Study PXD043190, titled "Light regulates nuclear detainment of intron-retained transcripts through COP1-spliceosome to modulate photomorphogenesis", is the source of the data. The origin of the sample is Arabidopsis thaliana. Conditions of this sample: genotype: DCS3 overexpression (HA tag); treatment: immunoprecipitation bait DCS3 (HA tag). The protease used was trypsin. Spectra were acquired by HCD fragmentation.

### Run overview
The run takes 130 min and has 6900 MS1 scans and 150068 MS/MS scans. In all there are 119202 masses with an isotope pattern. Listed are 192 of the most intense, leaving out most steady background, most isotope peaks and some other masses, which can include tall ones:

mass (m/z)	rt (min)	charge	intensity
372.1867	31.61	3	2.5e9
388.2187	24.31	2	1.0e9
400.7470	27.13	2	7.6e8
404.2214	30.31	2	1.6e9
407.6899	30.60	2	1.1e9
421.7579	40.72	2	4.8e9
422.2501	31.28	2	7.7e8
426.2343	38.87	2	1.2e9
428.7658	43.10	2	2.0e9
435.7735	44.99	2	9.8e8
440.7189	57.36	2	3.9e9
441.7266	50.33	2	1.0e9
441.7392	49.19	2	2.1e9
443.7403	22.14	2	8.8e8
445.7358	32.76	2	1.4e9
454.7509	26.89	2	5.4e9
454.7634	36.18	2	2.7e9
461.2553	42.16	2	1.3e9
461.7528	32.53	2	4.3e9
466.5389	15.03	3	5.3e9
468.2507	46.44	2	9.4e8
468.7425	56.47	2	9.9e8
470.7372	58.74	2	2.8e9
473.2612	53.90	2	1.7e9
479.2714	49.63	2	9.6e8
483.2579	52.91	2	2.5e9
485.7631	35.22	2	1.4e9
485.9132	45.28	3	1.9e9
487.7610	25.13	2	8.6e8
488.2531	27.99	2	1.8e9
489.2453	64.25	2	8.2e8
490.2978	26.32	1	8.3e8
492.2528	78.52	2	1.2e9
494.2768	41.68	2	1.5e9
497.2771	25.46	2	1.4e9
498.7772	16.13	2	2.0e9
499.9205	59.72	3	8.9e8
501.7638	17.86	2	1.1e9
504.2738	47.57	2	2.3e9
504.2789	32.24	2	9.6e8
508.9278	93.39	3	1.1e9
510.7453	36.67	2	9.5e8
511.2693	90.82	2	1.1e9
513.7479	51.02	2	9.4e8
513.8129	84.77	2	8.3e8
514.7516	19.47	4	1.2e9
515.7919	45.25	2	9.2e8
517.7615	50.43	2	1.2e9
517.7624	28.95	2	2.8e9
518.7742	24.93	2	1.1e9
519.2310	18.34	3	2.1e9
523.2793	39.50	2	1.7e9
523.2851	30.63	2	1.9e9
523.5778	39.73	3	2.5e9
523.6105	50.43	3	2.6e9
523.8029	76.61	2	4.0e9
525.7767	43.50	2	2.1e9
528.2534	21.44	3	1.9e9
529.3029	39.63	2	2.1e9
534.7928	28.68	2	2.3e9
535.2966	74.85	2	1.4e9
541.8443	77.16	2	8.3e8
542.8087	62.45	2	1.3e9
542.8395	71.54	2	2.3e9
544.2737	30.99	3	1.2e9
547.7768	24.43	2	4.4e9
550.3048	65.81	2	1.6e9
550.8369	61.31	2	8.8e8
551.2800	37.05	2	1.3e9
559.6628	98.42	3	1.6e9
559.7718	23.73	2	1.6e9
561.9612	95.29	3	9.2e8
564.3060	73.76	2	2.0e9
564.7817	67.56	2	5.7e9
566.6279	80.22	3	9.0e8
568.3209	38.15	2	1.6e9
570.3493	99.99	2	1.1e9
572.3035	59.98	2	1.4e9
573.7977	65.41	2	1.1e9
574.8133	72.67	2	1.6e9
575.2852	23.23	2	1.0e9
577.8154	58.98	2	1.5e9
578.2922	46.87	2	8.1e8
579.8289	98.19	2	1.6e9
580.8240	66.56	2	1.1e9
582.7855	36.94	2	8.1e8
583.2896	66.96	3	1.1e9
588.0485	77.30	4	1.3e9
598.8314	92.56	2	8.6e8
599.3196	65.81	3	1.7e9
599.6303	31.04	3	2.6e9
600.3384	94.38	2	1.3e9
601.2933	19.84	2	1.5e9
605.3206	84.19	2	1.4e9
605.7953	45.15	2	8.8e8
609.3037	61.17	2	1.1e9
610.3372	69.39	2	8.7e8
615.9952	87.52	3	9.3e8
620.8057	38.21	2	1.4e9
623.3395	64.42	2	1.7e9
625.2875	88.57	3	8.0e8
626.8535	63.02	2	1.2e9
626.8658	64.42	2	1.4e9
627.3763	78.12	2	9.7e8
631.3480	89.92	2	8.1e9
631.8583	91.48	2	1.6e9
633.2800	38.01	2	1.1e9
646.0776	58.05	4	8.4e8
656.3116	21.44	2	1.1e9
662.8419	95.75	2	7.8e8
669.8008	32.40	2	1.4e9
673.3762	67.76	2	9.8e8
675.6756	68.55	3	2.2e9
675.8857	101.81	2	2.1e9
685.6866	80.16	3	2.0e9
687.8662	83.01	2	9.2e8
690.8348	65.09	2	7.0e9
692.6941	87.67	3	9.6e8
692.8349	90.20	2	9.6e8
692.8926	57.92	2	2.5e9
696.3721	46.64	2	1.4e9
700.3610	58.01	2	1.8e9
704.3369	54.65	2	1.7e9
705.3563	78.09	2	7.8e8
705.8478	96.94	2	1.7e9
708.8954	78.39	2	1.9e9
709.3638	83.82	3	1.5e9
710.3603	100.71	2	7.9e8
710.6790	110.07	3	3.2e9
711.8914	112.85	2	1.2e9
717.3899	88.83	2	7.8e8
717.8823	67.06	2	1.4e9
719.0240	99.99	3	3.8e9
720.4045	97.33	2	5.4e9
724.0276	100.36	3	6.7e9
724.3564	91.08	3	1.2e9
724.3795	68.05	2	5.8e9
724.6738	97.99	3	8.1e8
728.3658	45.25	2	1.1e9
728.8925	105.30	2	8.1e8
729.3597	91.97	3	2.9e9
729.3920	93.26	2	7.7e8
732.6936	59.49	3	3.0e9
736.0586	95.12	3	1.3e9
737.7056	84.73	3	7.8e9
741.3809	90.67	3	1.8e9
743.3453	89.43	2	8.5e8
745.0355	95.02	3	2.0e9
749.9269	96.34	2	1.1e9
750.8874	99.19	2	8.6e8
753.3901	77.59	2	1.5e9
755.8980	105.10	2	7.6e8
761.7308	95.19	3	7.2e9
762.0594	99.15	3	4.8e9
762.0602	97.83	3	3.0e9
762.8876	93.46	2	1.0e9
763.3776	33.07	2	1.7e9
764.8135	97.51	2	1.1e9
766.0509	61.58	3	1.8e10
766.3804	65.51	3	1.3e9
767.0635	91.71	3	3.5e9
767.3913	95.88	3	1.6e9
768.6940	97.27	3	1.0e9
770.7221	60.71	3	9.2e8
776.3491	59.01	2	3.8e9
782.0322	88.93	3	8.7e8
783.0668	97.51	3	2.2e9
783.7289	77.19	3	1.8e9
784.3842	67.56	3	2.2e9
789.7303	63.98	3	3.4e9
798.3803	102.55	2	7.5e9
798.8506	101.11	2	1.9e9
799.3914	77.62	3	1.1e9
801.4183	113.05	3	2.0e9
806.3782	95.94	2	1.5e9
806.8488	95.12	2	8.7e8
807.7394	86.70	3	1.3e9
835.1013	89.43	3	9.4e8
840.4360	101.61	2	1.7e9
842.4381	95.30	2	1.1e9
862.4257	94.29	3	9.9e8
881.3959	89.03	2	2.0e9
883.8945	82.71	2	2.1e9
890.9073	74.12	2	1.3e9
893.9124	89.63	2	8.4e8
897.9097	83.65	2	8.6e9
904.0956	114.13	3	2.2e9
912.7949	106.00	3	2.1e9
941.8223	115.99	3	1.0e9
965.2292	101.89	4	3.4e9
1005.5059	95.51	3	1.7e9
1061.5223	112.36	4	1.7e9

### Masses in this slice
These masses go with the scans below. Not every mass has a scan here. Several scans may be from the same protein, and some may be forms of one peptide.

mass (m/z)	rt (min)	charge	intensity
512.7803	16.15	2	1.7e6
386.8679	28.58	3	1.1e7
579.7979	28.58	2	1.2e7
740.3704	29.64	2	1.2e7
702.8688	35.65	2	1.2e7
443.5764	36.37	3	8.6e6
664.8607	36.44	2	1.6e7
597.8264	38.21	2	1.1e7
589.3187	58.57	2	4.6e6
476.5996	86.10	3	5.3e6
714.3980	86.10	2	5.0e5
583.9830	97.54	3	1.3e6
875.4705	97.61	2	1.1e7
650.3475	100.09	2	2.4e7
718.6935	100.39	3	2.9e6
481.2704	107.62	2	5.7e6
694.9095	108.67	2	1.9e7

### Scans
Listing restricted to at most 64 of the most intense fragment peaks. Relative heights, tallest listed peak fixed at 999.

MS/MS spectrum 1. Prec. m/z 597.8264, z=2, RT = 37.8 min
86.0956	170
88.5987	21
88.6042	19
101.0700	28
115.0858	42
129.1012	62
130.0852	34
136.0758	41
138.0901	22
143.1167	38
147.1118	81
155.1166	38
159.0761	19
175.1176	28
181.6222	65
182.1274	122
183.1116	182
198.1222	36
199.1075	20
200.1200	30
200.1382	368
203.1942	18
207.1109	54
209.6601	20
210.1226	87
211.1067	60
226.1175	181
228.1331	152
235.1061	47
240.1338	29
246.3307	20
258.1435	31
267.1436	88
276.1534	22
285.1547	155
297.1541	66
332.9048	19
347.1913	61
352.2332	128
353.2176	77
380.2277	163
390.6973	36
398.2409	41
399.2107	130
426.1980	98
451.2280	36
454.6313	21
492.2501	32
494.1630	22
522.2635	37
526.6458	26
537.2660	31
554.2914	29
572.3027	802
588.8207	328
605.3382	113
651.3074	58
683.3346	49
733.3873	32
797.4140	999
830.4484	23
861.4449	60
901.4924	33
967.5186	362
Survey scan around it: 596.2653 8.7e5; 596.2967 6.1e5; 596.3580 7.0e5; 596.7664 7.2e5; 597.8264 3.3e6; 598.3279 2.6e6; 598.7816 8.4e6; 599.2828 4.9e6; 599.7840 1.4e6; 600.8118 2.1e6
Fragment annotation:
* 86.10 = imm. L/I
* 101.07 = a1
* 129.10 = y1-H2O
* 130.09 = y1-NH3
* 147.11 = y1
* 198.12 = int(PQ-CO)
* 200.14 = a2
* 210.12 = b2-H2O
* 211.11 = b2-NH3
* 226.12 = int(PQ)
* 228.13 = b2
* 258.14 = y2-H2O
* 267.14 = b3-H2O
* 276.15 = y2
* 285.15 = b3
* 297.15 = int(PQA)
* 347.19 = y3
* 380.23 = b4-H2O
* 390.70 = y7-NH3²⁺
* 398.24 = b4
* 399.21 = y7²⁺
* 426.20 = int(PQAE)
* 451.23 = int(PQPQ)
* 522.26 = int(PQPQA)
* 554.29 = y5-H2O
* 572.30 = y5
* 588.82 = p-H2O²⁺
* 605.34 = b6-H2O
* 651.31 = int(PQPQAE)
* 683.33 = y6-NH3
* 797.41 = y7
* 830.45 = b8-H2O
* 901.49 = b9-H2O
* 967.52 = y9
First choice: QVGLPQPQAEK - firm, 99%
Source protein: Protein TIC110, chloroplastic (TIC110, Q8LPR9)

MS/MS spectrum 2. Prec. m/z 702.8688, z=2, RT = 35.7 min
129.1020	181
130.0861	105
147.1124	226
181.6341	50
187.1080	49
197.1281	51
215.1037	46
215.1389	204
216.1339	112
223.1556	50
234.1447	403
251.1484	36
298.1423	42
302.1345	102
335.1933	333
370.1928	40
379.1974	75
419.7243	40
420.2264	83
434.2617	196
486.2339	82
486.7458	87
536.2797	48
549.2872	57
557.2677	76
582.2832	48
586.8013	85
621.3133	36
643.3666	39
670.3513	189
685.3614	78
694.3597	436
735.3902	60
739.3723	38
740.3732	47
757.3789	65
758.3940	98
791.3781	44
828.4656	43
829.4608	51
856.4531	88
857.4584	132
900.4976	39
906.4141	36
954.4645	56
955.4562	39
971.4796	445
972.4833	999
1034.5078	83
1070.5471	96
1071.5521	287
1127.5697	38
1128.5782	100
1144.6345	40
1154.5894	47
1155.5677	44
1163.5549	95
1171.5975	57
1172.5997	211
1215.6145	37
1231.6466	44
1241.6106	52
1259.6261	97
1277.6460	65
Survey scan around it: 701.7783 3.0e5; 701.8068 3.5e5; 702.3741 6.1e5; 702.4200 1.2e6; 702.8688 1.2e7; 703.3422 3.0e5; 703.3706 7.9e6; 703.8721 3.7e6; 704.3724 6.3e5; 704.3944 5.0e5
Fragment annotation:
* 129.10 = y1-H2O
* 130.09 = y1-NH3
* 147.11 = y1
* 187.11 = int(SV)
* 215.10 = int(VD)
* 216.13 = y2-H2O
* 234.14 = y2
* 302.13 = int(SVD)
* 335.19 = y3
* 370.19 = b7-H2O²⁺
* 379.20 = b7²⁺
* 419.72 = b8-H2O²⁺
* 434.26 = y4
* 486.23 = b4
* 549.29 = y5
* 557.27 = b5
* 670.35 = b6
* 694.36 = p-NH3²⁺
* 735.39 = y7
* 739.37 = b7-H2O
* 757.38 = b7
* 856.45 = b8
* 971.48 = b9
* 1070.55 = b10
* 1171.60 = b11
* 1241.61 = b12-NH3
First choice: REAEAISVDVTSK - firm, 99%
Source protein: Protein TIC110, chloroplastic (TIC110, Q8LPR9)

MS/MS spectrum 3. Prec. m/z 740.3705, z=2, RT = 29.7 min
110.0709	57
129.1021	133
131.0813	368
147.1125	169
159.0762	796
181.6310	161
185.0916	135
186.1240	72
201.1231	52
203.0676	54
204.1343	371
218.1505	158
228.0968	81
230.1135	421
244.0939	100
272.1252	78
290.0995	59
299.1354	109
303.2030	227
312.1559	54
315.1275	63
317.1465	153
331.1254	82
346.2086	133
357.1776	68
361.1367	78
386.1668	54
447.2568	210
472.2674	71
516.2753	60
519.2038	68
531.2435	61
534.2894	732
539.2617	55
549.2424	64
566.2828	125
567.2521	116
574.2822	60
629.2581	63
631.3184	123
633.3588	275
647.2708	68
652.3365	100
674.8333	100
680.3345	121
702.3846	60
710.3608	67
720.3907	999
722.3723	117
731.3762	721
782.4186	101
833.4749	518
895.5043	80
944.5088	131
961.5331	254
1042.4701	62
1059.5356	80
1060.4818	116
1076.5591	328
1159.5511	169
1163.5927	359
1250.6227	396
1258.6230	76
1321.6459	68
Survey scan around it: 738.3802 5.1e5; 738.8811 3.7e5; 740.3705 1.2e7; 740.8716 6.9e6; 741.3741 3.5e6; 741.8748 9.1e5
Fragment annotation:
* 129.10 = y1-H2O
* 131.08 = a2
* 147.11 = y1
* 159.08 = b2
* 201.12 = y2-NH3
* 203.07 = int(SD)
* 218.15 = y2
* 230.11 = b3
* 244.09 = int(DQ)
* 290.10 = int(SSD)
* 299.14 = b4-H2O
* 317.15 = b4
* 331.13 = int(SDQ)
* 346.21 = y3
* 357.18 = int(DQL)
* 361.14 = int(ASSD)
* 386.17 = b5-H2O
* 447.26 = y4
* 472.27 = y9-H2O²⁺
* 516.28 = y5-H2O
* 519.20 = b6
* 534.29 = y5
* 629.26 = b7-H2O
* 633.36 = y6
* 647.27 = b7
* 702.38 = y7-H2O
* 720.39 = y7
* 833.47 = y8
* 944.51 = y9-NH3
* 961.53 = y9
* 1059.54 = y10-NH3
* 1076.56 = y10
* 1163.59 = y11
* 1250.62 = y12
First choice: SAASSDQLSVSTQAK - good, 90%
Source protein: Protein TIC110, chloroplastic (TIC110, Q8LPR9)

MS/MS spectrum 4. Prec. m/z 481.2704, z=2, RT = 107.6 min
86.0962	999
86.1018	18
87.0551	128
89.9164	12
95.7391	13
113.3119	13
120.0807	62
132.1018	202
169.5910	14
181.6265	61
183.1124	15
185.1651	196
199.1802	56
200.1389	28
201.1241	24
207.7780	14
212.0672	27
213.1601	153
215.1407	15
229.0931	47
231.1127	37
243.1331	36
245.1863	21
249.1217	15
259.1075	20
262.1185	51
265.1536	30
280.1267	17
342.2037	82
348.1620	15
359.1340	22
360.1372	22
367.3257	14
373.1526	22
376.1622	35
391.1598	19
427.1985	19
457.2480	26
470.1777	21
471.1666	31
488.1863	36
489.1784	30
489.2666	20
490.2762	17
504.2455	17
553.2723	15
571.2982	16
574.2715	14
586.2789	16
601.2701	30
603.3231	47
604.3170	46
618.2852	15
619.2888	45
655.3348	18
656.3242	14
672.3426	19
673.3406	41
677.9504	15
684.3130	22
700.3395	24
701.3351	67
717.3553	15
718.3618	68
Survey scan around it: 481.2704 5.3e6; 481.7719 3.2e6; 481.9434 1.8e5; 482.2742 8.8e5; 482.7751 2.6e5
Fragment annotation:
* 86.10 = imm. L/I
* 87.06 = imm. N
* 120.08 = imm. F
* 132.10 = y1
* 185.17 = a2
* 213.16 = b2
* 215.14 = int(LE-CO)
* 229.09 = int(NN)
* 243.13 = int(LE)
* 245.19 = y2
* 262.12 = int(FN)
* 342.20 = b3
* 373.15 = int(EFN-H2O)
* 376.16 = int(FNN)
* 391.16 = int(EFN)
* 489.27 = b4
* 504.25 = int(LEFN)
* 586.28 = b5-NH3
* 603.32 = b5
* 700.34 = b6-NH3
* 717.36 = b6
First choice: VLEFNNLL - firm, 98%
Source protein: Protein TIC110, chloroplastic (TIC110, Q8LPR9)

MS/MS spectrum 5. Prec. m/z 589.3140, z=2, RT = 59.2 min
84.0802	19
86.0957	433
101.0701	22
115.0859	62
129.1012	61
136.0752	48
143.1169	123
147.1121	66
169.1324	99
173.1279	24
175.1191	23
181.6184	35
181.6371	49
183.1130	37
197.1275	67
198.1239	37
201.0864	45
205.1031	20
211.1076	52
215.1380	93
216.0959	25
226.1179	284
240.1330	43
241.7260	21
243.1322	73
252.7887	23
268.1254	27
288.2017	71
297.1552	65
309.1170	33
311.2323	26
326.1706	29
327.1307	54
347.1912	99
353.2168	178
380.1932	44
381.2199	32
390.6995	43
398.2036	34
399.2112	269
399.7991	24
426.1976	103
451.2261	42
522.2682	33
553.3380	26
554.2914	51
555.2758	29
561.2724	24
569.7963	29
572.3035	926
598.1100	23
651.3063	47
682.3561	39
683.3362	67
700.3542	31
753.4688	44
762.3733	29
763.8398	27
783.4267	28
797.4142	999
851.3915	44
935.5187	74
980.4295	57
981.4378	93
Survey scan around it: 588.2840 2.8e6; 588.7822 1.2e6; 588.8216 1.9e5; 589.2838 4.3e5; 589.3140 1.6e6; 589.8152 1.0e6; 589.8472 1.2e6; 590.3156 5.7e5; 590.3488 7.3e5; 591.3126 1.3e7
Compared with scan 1, the neutral mass is about 17.02 Da lighter. Shared peaks include scan 1's y1, y3, y5, y7 and y7²⁺. Moved by the same mass: that scan's b2 to 211.11, b3 to 268.13, b4 to 381.22.
Fragment annotation:
* 84.08 = imm. K-NH3
* 86.10 = imm. L/I
* 101.07 = imm. Q
* 129.10 = y1-H2O
* 147.11 = y1
* 183.11 = a2
* 198.12 = int(PQ-CO)
* 201.09 = int(AE)
* 211.11 = b2
* 226.12 = int(PQ)
* 240.13 = a3
* 268.13 = b3
* 297.16 = int(PQA)
* 347.19 = y3
* 353.22 = a4
* 381.22 = b4
* 390.70 = y7-NH3²⁺
* 399.21 = y7²⁺
* 426.20 = int(PQAE)
* 451.23 = int(PQPQ)
* 522.27 = int(PQPQA)
* 554.29 = y5-H2O
* 555.28 = y5-NH3
* 572.30 = y5
* 651.31 = int(PQPQAE)
* 682.36 = y6-H2O
* 683.34 = y6-NH3
* 700.35 = y6
* 797.41 = y7
First choice: (-17.03)-QVGLPQPQAEK - firm, 99%
Source protein: Protein TIC110, chloroplastic (TIC110, Q8LPR9)

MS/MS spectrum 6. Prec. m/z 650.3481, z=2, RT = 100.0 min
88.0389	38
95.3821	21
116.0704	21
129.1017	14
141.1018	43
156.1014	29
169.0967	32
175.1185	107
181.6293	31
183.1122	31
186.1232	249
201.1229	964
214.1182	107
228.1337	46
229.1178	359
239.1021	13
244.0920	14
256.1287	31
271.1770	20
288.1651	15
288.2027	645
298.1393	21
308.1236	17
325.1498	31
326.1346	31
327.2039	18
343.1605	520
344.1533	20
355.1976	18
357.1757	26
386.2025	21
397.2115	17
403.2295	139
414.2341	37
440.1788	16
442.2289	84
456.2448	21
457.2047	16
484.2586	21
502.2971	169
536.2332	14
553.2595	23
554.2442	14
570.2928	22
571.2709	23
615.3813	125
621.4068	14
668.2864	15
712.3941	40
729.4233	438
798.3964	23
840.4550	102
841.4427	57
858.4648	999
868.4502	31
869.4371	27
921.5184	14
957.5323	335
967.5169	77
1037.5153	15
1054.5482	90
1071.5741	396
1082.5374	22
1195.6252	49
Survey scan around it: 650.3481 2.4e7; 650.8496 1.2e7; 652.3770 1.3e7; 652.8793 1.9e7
Fragment annotation:
* 88.04 = a1
* 175.12 = y1
* 186.12 = int(NV-CO)
* 201.12 = a2
* 214.12 = int(NV)
* 228.13 = int(IN)
* 229.12 = b2
* 244.09 = int(EN)
* 271.18 = y2-NH3
* 288.20 = y2
* 325.15 = b3-H2O
* 326.13 = b3-NH3
* 327.20 = int(INV)
* 343.16 = b3
* 357.18 = int(ENL)
* 386.20 = y3-NH3
* 403.23 = y3
* 414.23 = a4
* 442.23 = b4
* 456.24 = int(INVE)
* 457.20 = int(NVEN)
* 502.30 = y4
* 553.26 = b5-H2O
* 554.24 = b5-NH3
* 571.27 = b5
* 615.38 = y5
* 668.29 = b6-NH3
* 712.39 = y6-NH3
* 729.42 = y6
* 798.40 = b7
* 840.46 = y7-H2O
* 841.44 = y7-NH3
* 858.46 = y7
* 957.53 = y8
* 1054.55 = y9-NH3
* 1071.57 = y9
First choice: DINVENLVDLR - firm, 99%
Source protein: Protein TIC110, chloroplastic (TIC110, Q8LPR9)

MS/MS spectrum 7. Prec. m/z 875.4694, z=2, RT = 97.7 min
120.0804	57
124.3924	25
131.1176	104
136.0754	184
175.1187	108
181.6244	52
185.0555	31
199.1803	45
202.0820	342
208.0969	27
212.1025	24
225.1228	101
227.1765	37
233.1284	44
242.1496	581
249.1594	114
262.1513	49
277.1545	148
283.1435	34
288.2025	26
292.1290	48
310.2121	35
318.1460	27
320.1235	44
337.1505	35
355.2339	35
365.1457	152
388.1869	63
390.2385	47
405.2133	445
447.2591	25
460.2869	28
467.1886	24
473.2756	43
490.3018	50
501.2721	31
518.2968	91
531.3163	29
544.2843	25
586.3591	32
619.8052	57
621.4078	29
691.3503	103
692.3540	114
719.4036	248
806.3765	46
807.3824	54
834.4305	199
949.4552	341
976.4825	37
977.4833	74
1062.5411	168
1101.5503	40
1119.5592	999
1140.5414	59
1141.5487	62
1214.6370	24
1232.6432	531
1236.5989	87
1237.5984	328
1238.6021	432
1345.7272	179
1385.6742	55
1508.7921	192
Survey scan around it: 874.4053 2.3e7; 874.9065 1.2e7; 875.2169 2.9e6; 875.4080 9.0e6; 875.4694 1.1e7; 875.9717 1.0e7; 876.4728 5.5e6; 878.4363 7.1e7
Fragment annotation:
* 136.08 = imm. Y
* 175.12 = y1
* 199.18 = int(LL-CO)
* 225.12 = b2-NH3
* 227.18 = int(LL)
* 242.15 = b2
* 249.16 = int(YL-CO)
* 277.15 = int(YL)
* 288.20 = y2
* 292.13 = int(QY)
* 388.19 = b3-NH3
* 390.24 = int(YLL)
* 405.21 = b3
* 447.26 = int(YLLG)
* 460.29 = y4
* 490.30 = a4
* 501.27 = b4-NH3
* 518.30 = b4
* 719.40 = y7
* 834.43 = y8
* 949.46 = y9
* 1062.54 = y10
* 1101.55 = b10-NH3
* 1119.56 = y11
* 1214.64 = y12-H2O
* 1232.64 = y12
* 1345.73 = y13
* 1508.79 = y14
First choice: LQYLLGIDDSTATALR - firm, 99%
Source protein: Protein TIC110, chloroplastic (TIC110, Q8LPR9)
Probable second peptide in the scan: SNYFPYGIDFGGPTGR (2+), giving b2 202.08, b3 365.15, y6 544.28, y7 691.35, y8 806.38, y10 976.48, y12 1236.60

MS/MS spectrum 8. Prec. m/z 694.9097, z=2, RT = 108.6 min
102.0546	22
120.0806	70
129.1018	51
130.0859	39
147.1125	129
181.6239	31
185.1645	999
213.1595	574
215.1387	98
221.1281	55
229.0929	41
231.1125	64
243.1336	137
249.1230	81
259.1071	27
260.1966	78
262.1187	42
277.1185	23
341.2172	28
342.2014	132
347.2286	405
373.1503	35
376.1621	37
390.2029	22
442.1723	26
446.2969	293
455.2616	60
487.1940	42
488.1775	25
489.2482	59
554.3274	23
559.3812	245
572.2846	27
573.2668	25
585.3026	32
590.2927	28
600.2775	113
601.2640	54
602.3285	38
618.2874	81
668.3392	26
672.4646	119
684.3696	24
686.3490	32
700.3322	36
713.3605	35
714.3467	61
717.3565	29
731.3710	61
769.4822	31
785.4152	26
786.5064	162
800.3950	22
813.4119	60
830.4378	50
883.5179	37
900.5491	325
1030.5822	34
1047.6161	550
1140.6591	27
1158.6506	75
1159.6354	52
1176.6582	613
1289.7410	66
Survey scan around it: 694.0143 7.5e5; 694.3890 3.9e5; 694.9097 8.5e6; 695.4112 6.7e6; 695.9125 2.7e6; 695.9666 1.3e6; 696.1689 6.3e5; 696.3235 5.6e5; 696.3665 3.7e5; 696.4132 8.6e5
Compared with scan 4, this peptide measures about 427.28 Da heavier. Recurring here: that scan's b2, b3 and b6. Moved by the same mass: that scan's y1 to 559.38 (y5 here), y2 to 672.46 (y6 here).
Fragment annotation:
* 102.05 = imm. E
* 120.08 = imm. F
* 129.10 = y1-H2O
* 130.09 = y1-NH3
* 147.11 = y1
* 185.16 = a2
* 213.16 = b2
* 215.14 = int(LE-CO)
* 229.09 = int(NN)
* 243.13 = int(LE)
* 249.12 = int(EF-CO)
* 259.11 = int(EF-H2O)
* 260.20 = y2
* 262.12 = int(FN)
* 277.12 = int(EF)
* 341.22 = int(NLL)
* 342.20 = b3
* 347.23 = y3
* 376.16 = int(FNN)
* 390.20 = int(LEF)
* 446.30 = y4
* 455.26 = int(NNLL)
* 489.25 = int(FNNL)
* 559.38 = y5
* 585.30 = b5-H2O
* 672.46 = y6
* 700.33 = b6-NH3
* 717.36 = b6
* 769.48 = y7-NH3
* 786.51 = y7
* 813.41 = b7-NH3
* 830.44 = b7
* 883.52 = y8-NH3
* 900.55 = y8
* 1030.58 = y9-NH3
* 1047.62 = y9
* 1158.65 = y10-H2O
* 1159.64 = y10-NH3
* 1176.66 = y10
* 1289.74 = y11
First choice: VLEFNNLLVSLK - firm, 99%
Source protein: Protein TIC110, chloroplastic (TIC110, Q8LPR9)

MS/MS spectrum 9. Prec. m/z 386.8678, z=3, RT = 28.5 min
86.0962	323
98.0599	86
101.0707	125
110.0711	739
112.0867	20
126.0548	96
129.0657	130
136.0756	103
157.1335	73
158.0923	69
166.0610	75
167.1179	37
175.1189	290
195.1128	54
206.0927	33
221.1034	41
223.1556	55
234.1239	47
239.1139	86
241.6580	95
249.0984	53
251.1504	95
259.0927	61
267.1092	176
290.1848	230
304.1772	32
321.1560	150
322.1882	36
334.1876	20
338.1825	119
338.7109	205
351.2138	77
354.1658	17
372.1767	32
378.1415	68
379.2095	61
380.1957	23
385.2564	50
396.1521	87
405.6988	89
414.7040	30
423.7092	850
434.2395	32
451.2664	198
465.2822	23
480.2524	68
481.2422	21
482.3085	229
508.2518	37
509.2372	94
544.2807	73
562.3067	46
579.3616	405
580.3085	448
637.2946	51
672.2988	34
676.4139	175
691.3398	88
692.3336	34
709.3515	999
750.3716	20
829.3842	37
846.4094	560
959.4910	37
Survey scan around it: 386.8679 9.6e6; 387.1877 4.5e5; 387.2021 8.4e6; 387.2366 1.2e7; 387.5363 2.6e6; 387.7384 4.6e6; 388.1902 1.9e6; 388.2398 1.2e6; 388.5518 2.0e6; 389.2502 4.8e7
Fragment annotation:
* 86.10 = imm. L/I
* 101.07 = a2
* 110.07 = imm. H
* 112.09 = imm. R-NH3
* 129.07 = b2
* 136.08 = imm. Y
* 158.09 = y1-NH3
* 175.12 = y1
* 223.16 = int(IH-CO)
* 239.11 = int(HE-CO)
* 249.10 = int(HE-H2O)
* 251.15 = int(IH)
* 259.09 = int(EE)
* 267.11 = int(HE)
* 321.16 = y2-NH3
* 322.19 = int(AIH)
* 338.18 = y2
* 354.17 = int(EEI-H2O)
* 372.18 = int(EEI)
* 378.14 = int(HEE-H2O)
* 379.21 = int(GAIH)
* 380.20 = int(IHE)
* 396.15 = int(HEE)
* 414.70 = y6-H2O²⁺
* 423.71 = y6²⁺
* 434.24 = y3-NH3
* 451.27 = y3
* 480.25 = y7²⁺
* 509.24 = int(IHEE)
* 544.28 = y9²⁺
* 580.31 = y4
* 691.34 = y5-H2O
* 709.35 = y5
* 829.38 = y6-NH3
* 846.41 = y6
* 959.49 = y7
First choice: AGAIHEEIYR - firm, 99%
Source protein: Protein TIC110, chloroplastic (TIC110, Q8LPR9)

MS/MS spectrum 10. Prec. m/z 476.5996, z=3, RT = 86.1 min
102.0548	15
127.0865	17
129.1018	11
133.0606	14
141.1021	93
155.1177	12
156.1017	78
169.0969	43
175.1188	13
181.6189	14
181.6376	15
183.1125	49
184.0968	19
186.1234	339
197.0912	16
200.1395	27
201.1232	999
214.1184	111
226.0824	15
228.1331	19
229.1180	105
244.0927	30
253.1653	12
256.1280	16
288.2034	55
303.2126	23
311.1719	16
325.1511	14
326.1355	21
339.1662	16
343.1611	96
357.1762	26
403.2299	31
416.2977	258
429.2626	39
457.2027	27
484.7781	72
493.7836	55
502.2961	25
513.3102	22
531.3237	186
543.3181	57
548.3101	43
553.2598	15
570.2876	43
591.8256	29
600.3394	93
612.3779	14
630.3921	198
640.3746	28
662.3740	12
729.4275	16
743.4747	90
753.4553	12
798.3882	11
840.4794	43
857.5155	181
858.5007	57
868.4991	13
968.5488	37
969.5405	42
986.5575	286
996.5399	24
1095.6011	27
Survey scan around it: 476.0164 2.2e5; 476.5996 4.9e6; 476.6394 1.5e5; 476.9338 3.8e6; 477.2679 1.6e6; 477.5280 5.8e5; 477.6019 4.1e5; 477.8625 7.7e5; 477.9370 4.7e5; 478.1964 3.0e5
Relative to scan 6, this peptide measures about 128.10 Da heavier. Recurring here: scan 6's b2 and b3. Shifted by that mass: that scan's y1 to 303.21 (y2 here), y2 to 416.30 (y3 here), y3 to 531.32 (y4 here), y4 to 630.39 (y5 here), y5 to 743.47 (y6 here).
Fragment annotation:
* 102.05 = imm. E
* 129.10 = y1-H2O
* 186.12 = int(NV-CO)
* 200.14 = y3-NH3²⁺
* 201.12 = a2
* 214.12 = int(NV)
* 226.08 = int(EN-H2O)
* 228.13 = int(IN)
* 229.12 = b2
* 244.09 = int(EN)
* 303.21 = y2
* 325.15 = b3-H2O
* 326.14 = b3-NH3
* 339.17 = int(ENL-H2O)
* 343.16 = b3
* 357.18 = int(ENL)
* 416.30 = y3
* 429.26 = y7²⁺
* 457.20 = int(NVEN)
* 484.78 = y8-H2O²⁺
* 493.78 = y8²⁺
* 513.31 = y4-H2O
* 531.32 = y4
* 543.32 = y9²⁺
* 553.26 = b5-H2O
* 591.83 = y10-NH3²⁺
* 600.34 = y10²⁺
* 612.38 = y5-H2O
* 630.39 = y5
* 743.47 = y6
* 857.52 = y7
* 968.55 = y8-H2O
* 969.54 = y8-NH3
* 986.56 = y8
First choice: DINVENLVDLRK - firm, 99%
Source protein: Protein TIC110, chloroplastic (TIC110, Q8LPR9)

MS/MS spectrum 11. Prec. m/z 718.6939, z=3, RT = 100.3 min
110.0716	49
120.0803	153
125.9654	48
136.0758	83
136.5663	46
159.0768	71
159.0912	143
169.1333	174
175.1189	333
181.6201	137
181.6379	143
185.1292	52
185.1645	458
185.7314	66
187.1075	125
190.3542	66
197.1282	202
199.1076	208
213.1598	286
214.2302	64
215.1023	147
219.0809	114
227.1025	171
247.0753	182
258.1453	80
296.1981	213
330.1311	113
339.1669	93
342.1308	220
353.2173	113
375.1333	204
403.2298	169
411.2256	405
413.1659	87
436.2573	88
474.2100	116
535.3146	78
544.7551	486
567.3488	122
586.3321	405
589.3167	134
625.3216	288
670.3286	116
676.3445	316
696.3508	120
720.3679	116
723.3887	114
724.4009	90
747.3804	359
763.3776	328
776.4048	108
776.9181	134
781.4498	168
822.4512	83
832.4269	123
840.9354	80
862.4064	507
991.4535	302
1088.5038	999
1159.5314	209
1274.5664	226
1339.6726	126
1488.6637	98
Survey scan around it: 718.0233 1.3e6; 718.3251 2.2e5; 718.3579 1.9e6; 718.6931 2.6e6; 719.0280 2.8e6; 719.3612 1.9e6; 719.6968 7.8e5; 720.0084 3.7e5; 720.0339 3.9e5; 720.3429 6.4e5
Fragment annotation:
* 159.08 = int(SA)
* 159.09 = imm. W
* 169.13 = int(PV-CO)
* 175.12 = y1
* 185.16 = a2
* 187.11 = int(VD-CO)
* 197.13 = int(PV)
* 199.11 = int(PE-CO)
* 213.16 = b2
* 215.10 = int(VD)
* 227.10 = int(PE)
* 296.20 = int(PVV)
* 330.13 = int(DVD)
* 342.13 = int(PED)
* 353.22 = b4-H2O
* 403.23 = y3
* 411.23 = int(PVVD)
* 413.17 = int(DAPE)
* 544.76 = y9²⁺
* 567.35 = b6
* 589.32 = y4
* 625.32 = int(PVVDVD)
* 676.34 = y5
* 747.38 = y6
* 781.45 = b8
* 862.41 = y7
* 991.45 = y8
* 1088.50 = y9
* 1159.53 = y10
* 1274.57 = y11
* 1488.66 = y13
First choice: VLSAPVVDVDAPEDASWIDR - firm, 99%
Source protein: SNF1-related protein kinase regulatory subunit gamma-1 (KING1, Q8LBB2)

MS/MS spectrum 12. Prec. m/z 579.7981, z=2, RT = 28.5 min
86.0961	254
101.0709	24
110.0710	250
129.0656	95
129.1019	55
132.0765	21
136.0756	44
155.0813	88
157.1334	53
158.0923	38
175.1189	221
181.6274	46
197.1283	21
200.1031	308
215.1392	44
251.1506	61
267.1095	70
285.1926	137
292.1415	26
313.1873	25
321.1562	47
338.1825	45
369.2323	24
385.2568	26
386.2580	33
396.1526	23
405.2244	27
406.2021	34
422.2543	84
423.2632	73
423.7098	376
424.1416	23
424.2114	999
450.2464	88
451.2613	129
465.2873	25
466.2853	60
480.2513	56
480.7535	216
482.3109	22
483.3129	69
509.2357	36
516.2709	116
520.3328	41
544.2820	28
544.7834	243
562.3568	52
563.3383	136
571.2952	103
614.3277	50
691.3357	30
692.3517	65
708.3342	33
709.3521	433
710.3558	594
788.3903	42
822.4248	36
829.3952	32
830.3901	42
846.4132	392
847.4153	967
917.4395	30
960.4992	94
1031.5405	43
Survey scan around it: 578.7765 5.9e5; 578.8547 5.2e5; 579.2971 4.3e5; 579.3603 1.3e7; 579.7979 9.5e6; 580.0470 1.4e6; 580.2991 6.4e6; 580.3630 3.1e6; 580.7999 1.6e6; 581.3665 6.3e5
The same neutral mass as scan 9, in a different charge state and at about the same time. Shared peaks include scan 9's b2, y1, y2, y5, y6, y6²⁺, y7²⁺ and y9²⁺.
Fragment annotation:
* 86.10 = imm. L/I
* 101.07 = a2
* 110.07 = imm. H
* 129.07 = b2
* 136.08 = imm. Y
* 158.09 = y1-NH3
* 175.12 = y1
* 200.10 = b3
* 285.19 = a4
* 313.19 = b4
* 321.16 = y2-NH3
* 338.18 = y2
* 396.15 = int(HEE)
* 422.25 = a5
* 423.71 = y6²⁺
* 450.25 = b5
* 480.25 = y7²⁺
* 509.24 = int(IHEE)
* 544.28 = y9²⁺
* 691.34 = y5-H2O
* 708.33 = b7
* 709.35 = y5
* 846.41 = y6
First choice: AGAIHEEIYR - firm, 99%
Source protein: Protein TIC110, chloroplastic (TIC110, Q8LPR9)

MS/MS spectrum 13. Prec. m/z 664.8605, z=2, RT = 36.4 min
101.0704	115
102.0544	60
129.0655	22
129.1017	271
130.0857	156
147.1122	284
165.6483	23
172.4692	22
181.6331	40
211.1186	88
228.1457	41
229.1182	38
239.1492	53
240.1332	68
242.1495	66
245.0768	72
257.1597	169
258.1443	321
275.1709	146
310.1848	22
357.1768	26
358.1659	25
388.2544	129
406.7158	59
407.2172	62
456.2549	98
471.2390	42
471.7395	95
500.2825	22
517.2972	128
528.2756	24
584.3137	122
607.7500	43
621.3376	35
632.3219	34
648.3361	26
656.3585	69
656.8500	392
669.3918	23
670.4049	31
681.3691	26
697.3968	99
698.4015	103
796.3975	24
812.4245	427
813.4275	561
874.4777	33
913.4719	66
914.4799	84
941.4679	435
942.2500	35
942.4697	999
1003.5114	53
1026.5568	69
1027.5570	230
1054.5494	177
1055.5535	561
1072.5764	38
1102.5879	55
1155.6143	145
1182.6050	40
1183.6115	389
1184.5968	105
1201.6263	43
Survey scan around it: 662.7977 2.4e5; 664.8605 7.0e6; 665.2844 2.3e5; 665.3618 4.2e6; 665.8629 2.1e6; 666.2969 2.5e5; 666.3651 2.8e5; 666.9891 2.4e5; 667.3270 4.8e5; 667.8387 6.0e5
Fragment annotation:
* 101.07 = imm. Q
* 102.05 = imm. E
* 129.10 = y1-H2O
* 130.09 = y1-NH3
* 147.11 = y1
* 211.12 = b2-NH3
* 228.15 = b2
* 257.16 = y2-H2O
* 258.14 = y2-NH3
* 275.17 = y2
* 310.18 = b3-NH3
* 357.18 = int(VEQ)
* 388.25 = y3
* 406.72 = b7²⁺
* 456.25 = b4
* 471.24 = b8²⁺
* 517.30 = y4
* 584.31 = b5
* 632.32 = y5
* 697.40 = b6
* 812.42 = b7
* 913.47 = a8
* 941.47 = b8
* 1026.56 = a9
* 1054.55 = b9
* 1182.61 = b10
First choice: ARVEQLDELQK - firm, 99%
Source protein: Protein TIC110, chloroplastic (TIC110, Q8LPR9)

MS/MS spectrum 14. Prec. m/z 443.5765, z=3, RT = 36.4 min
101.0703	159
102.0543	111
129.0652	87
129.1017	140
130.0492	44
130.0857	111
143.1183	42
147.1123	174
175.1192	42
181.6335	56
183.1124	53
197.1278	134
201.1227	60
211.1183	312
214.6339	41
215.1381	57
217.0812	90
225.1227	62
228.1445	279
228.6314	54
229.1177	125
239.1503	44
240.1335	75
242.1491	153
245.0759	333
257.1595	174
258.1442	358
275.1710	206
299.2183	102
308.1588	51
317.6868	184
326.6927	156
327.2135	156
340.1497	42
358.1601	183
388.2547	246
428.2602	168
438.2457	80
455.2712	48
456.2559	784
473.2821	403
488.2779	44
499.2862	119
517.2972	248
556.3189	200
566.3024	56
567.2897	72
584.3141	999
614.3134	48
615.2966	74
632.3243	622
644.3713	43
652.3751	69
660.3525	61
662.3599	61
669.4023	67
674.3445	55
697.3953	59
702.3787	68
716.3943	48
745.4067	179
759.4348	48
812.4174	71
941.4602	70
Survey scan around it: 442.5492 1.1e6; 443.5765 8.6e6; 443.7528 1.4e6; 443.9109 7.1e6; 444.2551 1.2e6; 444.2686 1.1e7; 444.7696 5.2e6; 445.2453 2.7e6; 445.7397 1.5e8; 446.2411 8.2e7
The same neutral mass as scan 13, in a different charge state and at about the same time. The peaks in common include scan 13's b6, b7, b8, y1, y2, y3, y4 and y5.
Fragment annotation:
* 101.07 = imm. Q
* 102.05 = imm. E
* 129.10 = y1-H2O
* 130.09 = y1-NH3
* 147.11 = y1
* 201.12 = int(VE-CO)
* 211.12 = b2-NH3
* 217.08 = int(DE-CO)
* 228.14 = b2
* 228.63 = b4²⁺
* 229.12 = int(VE)
* 242.15 = int(QL)
* 245.08 = int(DE)
* 257.16 = y2-H2O
* 258.14 = y2-NH3
* 275.17 = y2
* 299.22 = a3
* 327.21 = b3
* 340.15 = int(LDE-H2O)
* 358.16 = int(LDE)
* 388.25 = y3
* 428.26 = a4
* 438.25 = b4-H2O
* 456.26 = b4
* 499.29 = y4-H2O
* 517.30 = y4
* 556.32 = a5
* 566.30 = b5-H2O
* 567.29 = b5-NH3
* 584.31 = b5
* 614.31 = y5-H2O
* 615.30 = y5-NH3
* 632.32 = y5
* 669.40 = a6
* 697.40 = b6
* 745.41 = y6
* 812.42 = b7
* 941.46 = b8
First choice: ARVEQLDELQK - firm, 99%
Source protein: Protein TIC110, chloroplastic (TIC110, Q8LPR9)

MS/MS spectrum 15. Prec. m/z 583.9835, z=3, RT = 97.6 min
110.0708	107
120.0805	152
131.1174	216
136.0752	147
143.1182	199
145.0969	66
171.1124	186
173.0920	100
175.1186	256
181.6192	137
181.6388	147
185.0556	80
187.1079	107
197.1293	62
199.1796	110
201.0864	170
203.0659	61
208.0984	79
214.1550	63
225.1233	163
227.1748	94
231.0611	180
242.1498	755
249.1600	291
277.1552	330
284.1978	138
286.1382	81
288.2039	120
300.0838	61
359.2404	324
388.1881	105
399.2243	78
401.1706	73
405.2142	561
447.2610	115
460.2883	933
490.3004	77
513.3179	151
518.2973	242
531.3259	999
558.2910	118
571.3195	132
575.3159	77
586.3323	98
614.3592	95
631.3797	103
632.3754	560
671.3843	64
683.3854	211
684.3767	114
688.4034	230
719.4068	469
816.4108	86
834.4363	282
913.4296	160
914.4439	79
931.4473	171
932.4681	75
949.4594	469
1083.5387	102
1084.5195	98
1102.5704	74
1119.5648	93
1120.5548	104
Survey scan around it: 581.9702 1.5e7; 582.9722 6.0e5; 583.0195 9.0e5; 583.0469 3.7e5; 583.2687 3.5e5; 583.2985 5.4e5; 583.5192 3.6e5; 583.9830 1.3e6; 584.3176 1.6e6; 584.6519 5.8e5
Same neutral mass as scan 7, at another charge and at about the same time. Recurring here: scan 7's b4, y1, y2, y4, y7, y8, y9 and y11.
Fragment annotation:
* 136.08 = imm. Y
* 143.12 = int(LG-CO)
* 145.10 = int(TA-CO)
* 171.11 = int(LG)
* 173.09 = int(TA)
* 175.12 = y1
* 185.06 = int(DS-H2O)
* 199.18 = int(LL-CO)
* 203.07 = int(DS)
* 214.16 = a2
* 225.12 = b2-NH3
* 227.17 = int(LL)
* 231.06 = int(DD)
* 242.15 = b2
* 249.16 = int(YL-CO)
* 277.16 = int(YL)
* 284.20 = int(LLG)
* 286.14 = int(GID)
* 288.20 = y2
* 359.24 = y3
* 388.19 = b3-NH3
* 399.22 = int(LGID)
* 405.21 = b3
* 447.26 = int(YLLG)
* 460.29 = y4
* 490.30 = a4
* 513.32 = y5-H2O
* 518.30 = b4
* 531.33 = y5
* 614.36 = b5-NH3
* 631.38 = b5
* 632.38 = y6
* 688.40 = b6
* 719.41 = y7
* 834.44 = y8
* 931.45 = y9-H2O
* 949.46 = y9
* 1119.56 = y11
First choice: LQYLLGIDDSTATALR - firm, 99%
Source protein: Protein TIC110, chloroplastic (TIC110, Q8LPR9)

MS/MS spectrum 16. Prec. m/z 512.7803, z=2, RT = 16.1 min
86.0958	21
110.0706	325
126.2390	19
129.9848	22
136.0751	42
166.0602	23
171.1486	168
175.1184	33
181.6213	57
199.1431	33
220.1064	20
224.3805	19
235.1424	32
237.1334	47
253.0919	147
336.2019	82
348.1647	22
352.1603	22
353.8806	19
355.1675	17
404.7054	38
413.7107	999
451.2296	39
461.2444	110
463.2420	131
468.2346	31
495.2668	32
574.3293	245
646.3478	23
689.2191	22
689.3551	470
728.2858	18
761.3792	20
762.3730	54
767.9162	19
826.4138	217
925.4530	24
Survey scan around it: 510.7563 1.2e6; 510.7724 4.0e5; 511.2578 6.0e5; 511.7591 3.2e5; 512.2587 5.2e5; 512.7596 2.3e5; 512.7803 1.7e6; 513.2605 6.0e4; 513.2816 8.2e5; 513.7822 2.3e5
Fragment annotation:
* 86.10 = imm. L/I
* 110.07 = imm. H
* 171.15 = a2
* 175.12 = y1
* 199.14 = b2
* 237.13 = int(VH)
* 253.09 = int(HD)
* 336.20 = b3
* 352.16 = int(VHD)
* 404.71 = y7-H2O²⁺
* 413.71 = y7²⁺
* 451.23 = b4
* 461.24 = y4
* 463.24 = y8²⁺
* 574.33 = y5
* 689.36 = y6
* 826.41 = y7
First choice: VVHDLAQSR - firm, 99%
Source protein: Protein TIC110, chloroplastic (TIC110, Q8LPR9)

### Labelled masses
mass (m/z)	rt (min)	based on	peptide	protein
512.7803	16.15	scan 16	VVHDLAQSR	TIC110
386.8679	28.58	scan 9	AGAIHEEIYR	TIC110
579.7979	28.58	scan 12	AGAIHEEIYR	TIC110
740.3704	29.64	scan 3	SAASSDQLSVSTQAK	TIC110
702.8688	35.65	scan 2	REAEAISVDVTSK	TIC110
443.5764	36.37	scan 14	ARVEQLDELQK	TIC110
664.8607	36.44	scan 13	ARVEQLDELQK	TIC110
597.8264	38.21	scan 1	QVGLPQPQAEK	TIC110
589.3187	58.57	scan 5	(-17.03)-QVGLPQPQAEK	TIC110
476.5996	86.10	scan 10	DINVENLVDLRK	TIC110
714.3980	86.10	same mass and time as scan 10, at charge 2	DINVENLVDLRK	TIC110
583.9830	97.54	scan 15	LQYLLGIDDSTATALR	TIC110
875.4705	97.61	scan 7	LQYLLGIDDSTATALR	TIC110
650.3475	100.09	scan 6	DINVENLVDLR	TIC110
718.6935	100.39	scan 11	VLSAPVVDVDAPEDASWIDR	KING1
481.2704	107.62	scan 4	VLEFNNLL	TIC110
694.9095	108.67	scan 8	VLEFNNLLVSLK	TIC110

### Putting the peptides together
- Scans 1, 2, 3, 4, 5, 6, 7, 8, 9, 10, 12, 13, 14, 15 and 16: 11 peptides of Protein TIC110, chloroplastic (TIC110, Q8LPR9). These scans cover residues 52-66, 315-326, 381-392, 460-472, 511-520, 796-817, 906-914 and 983-998 of its 1016 residues.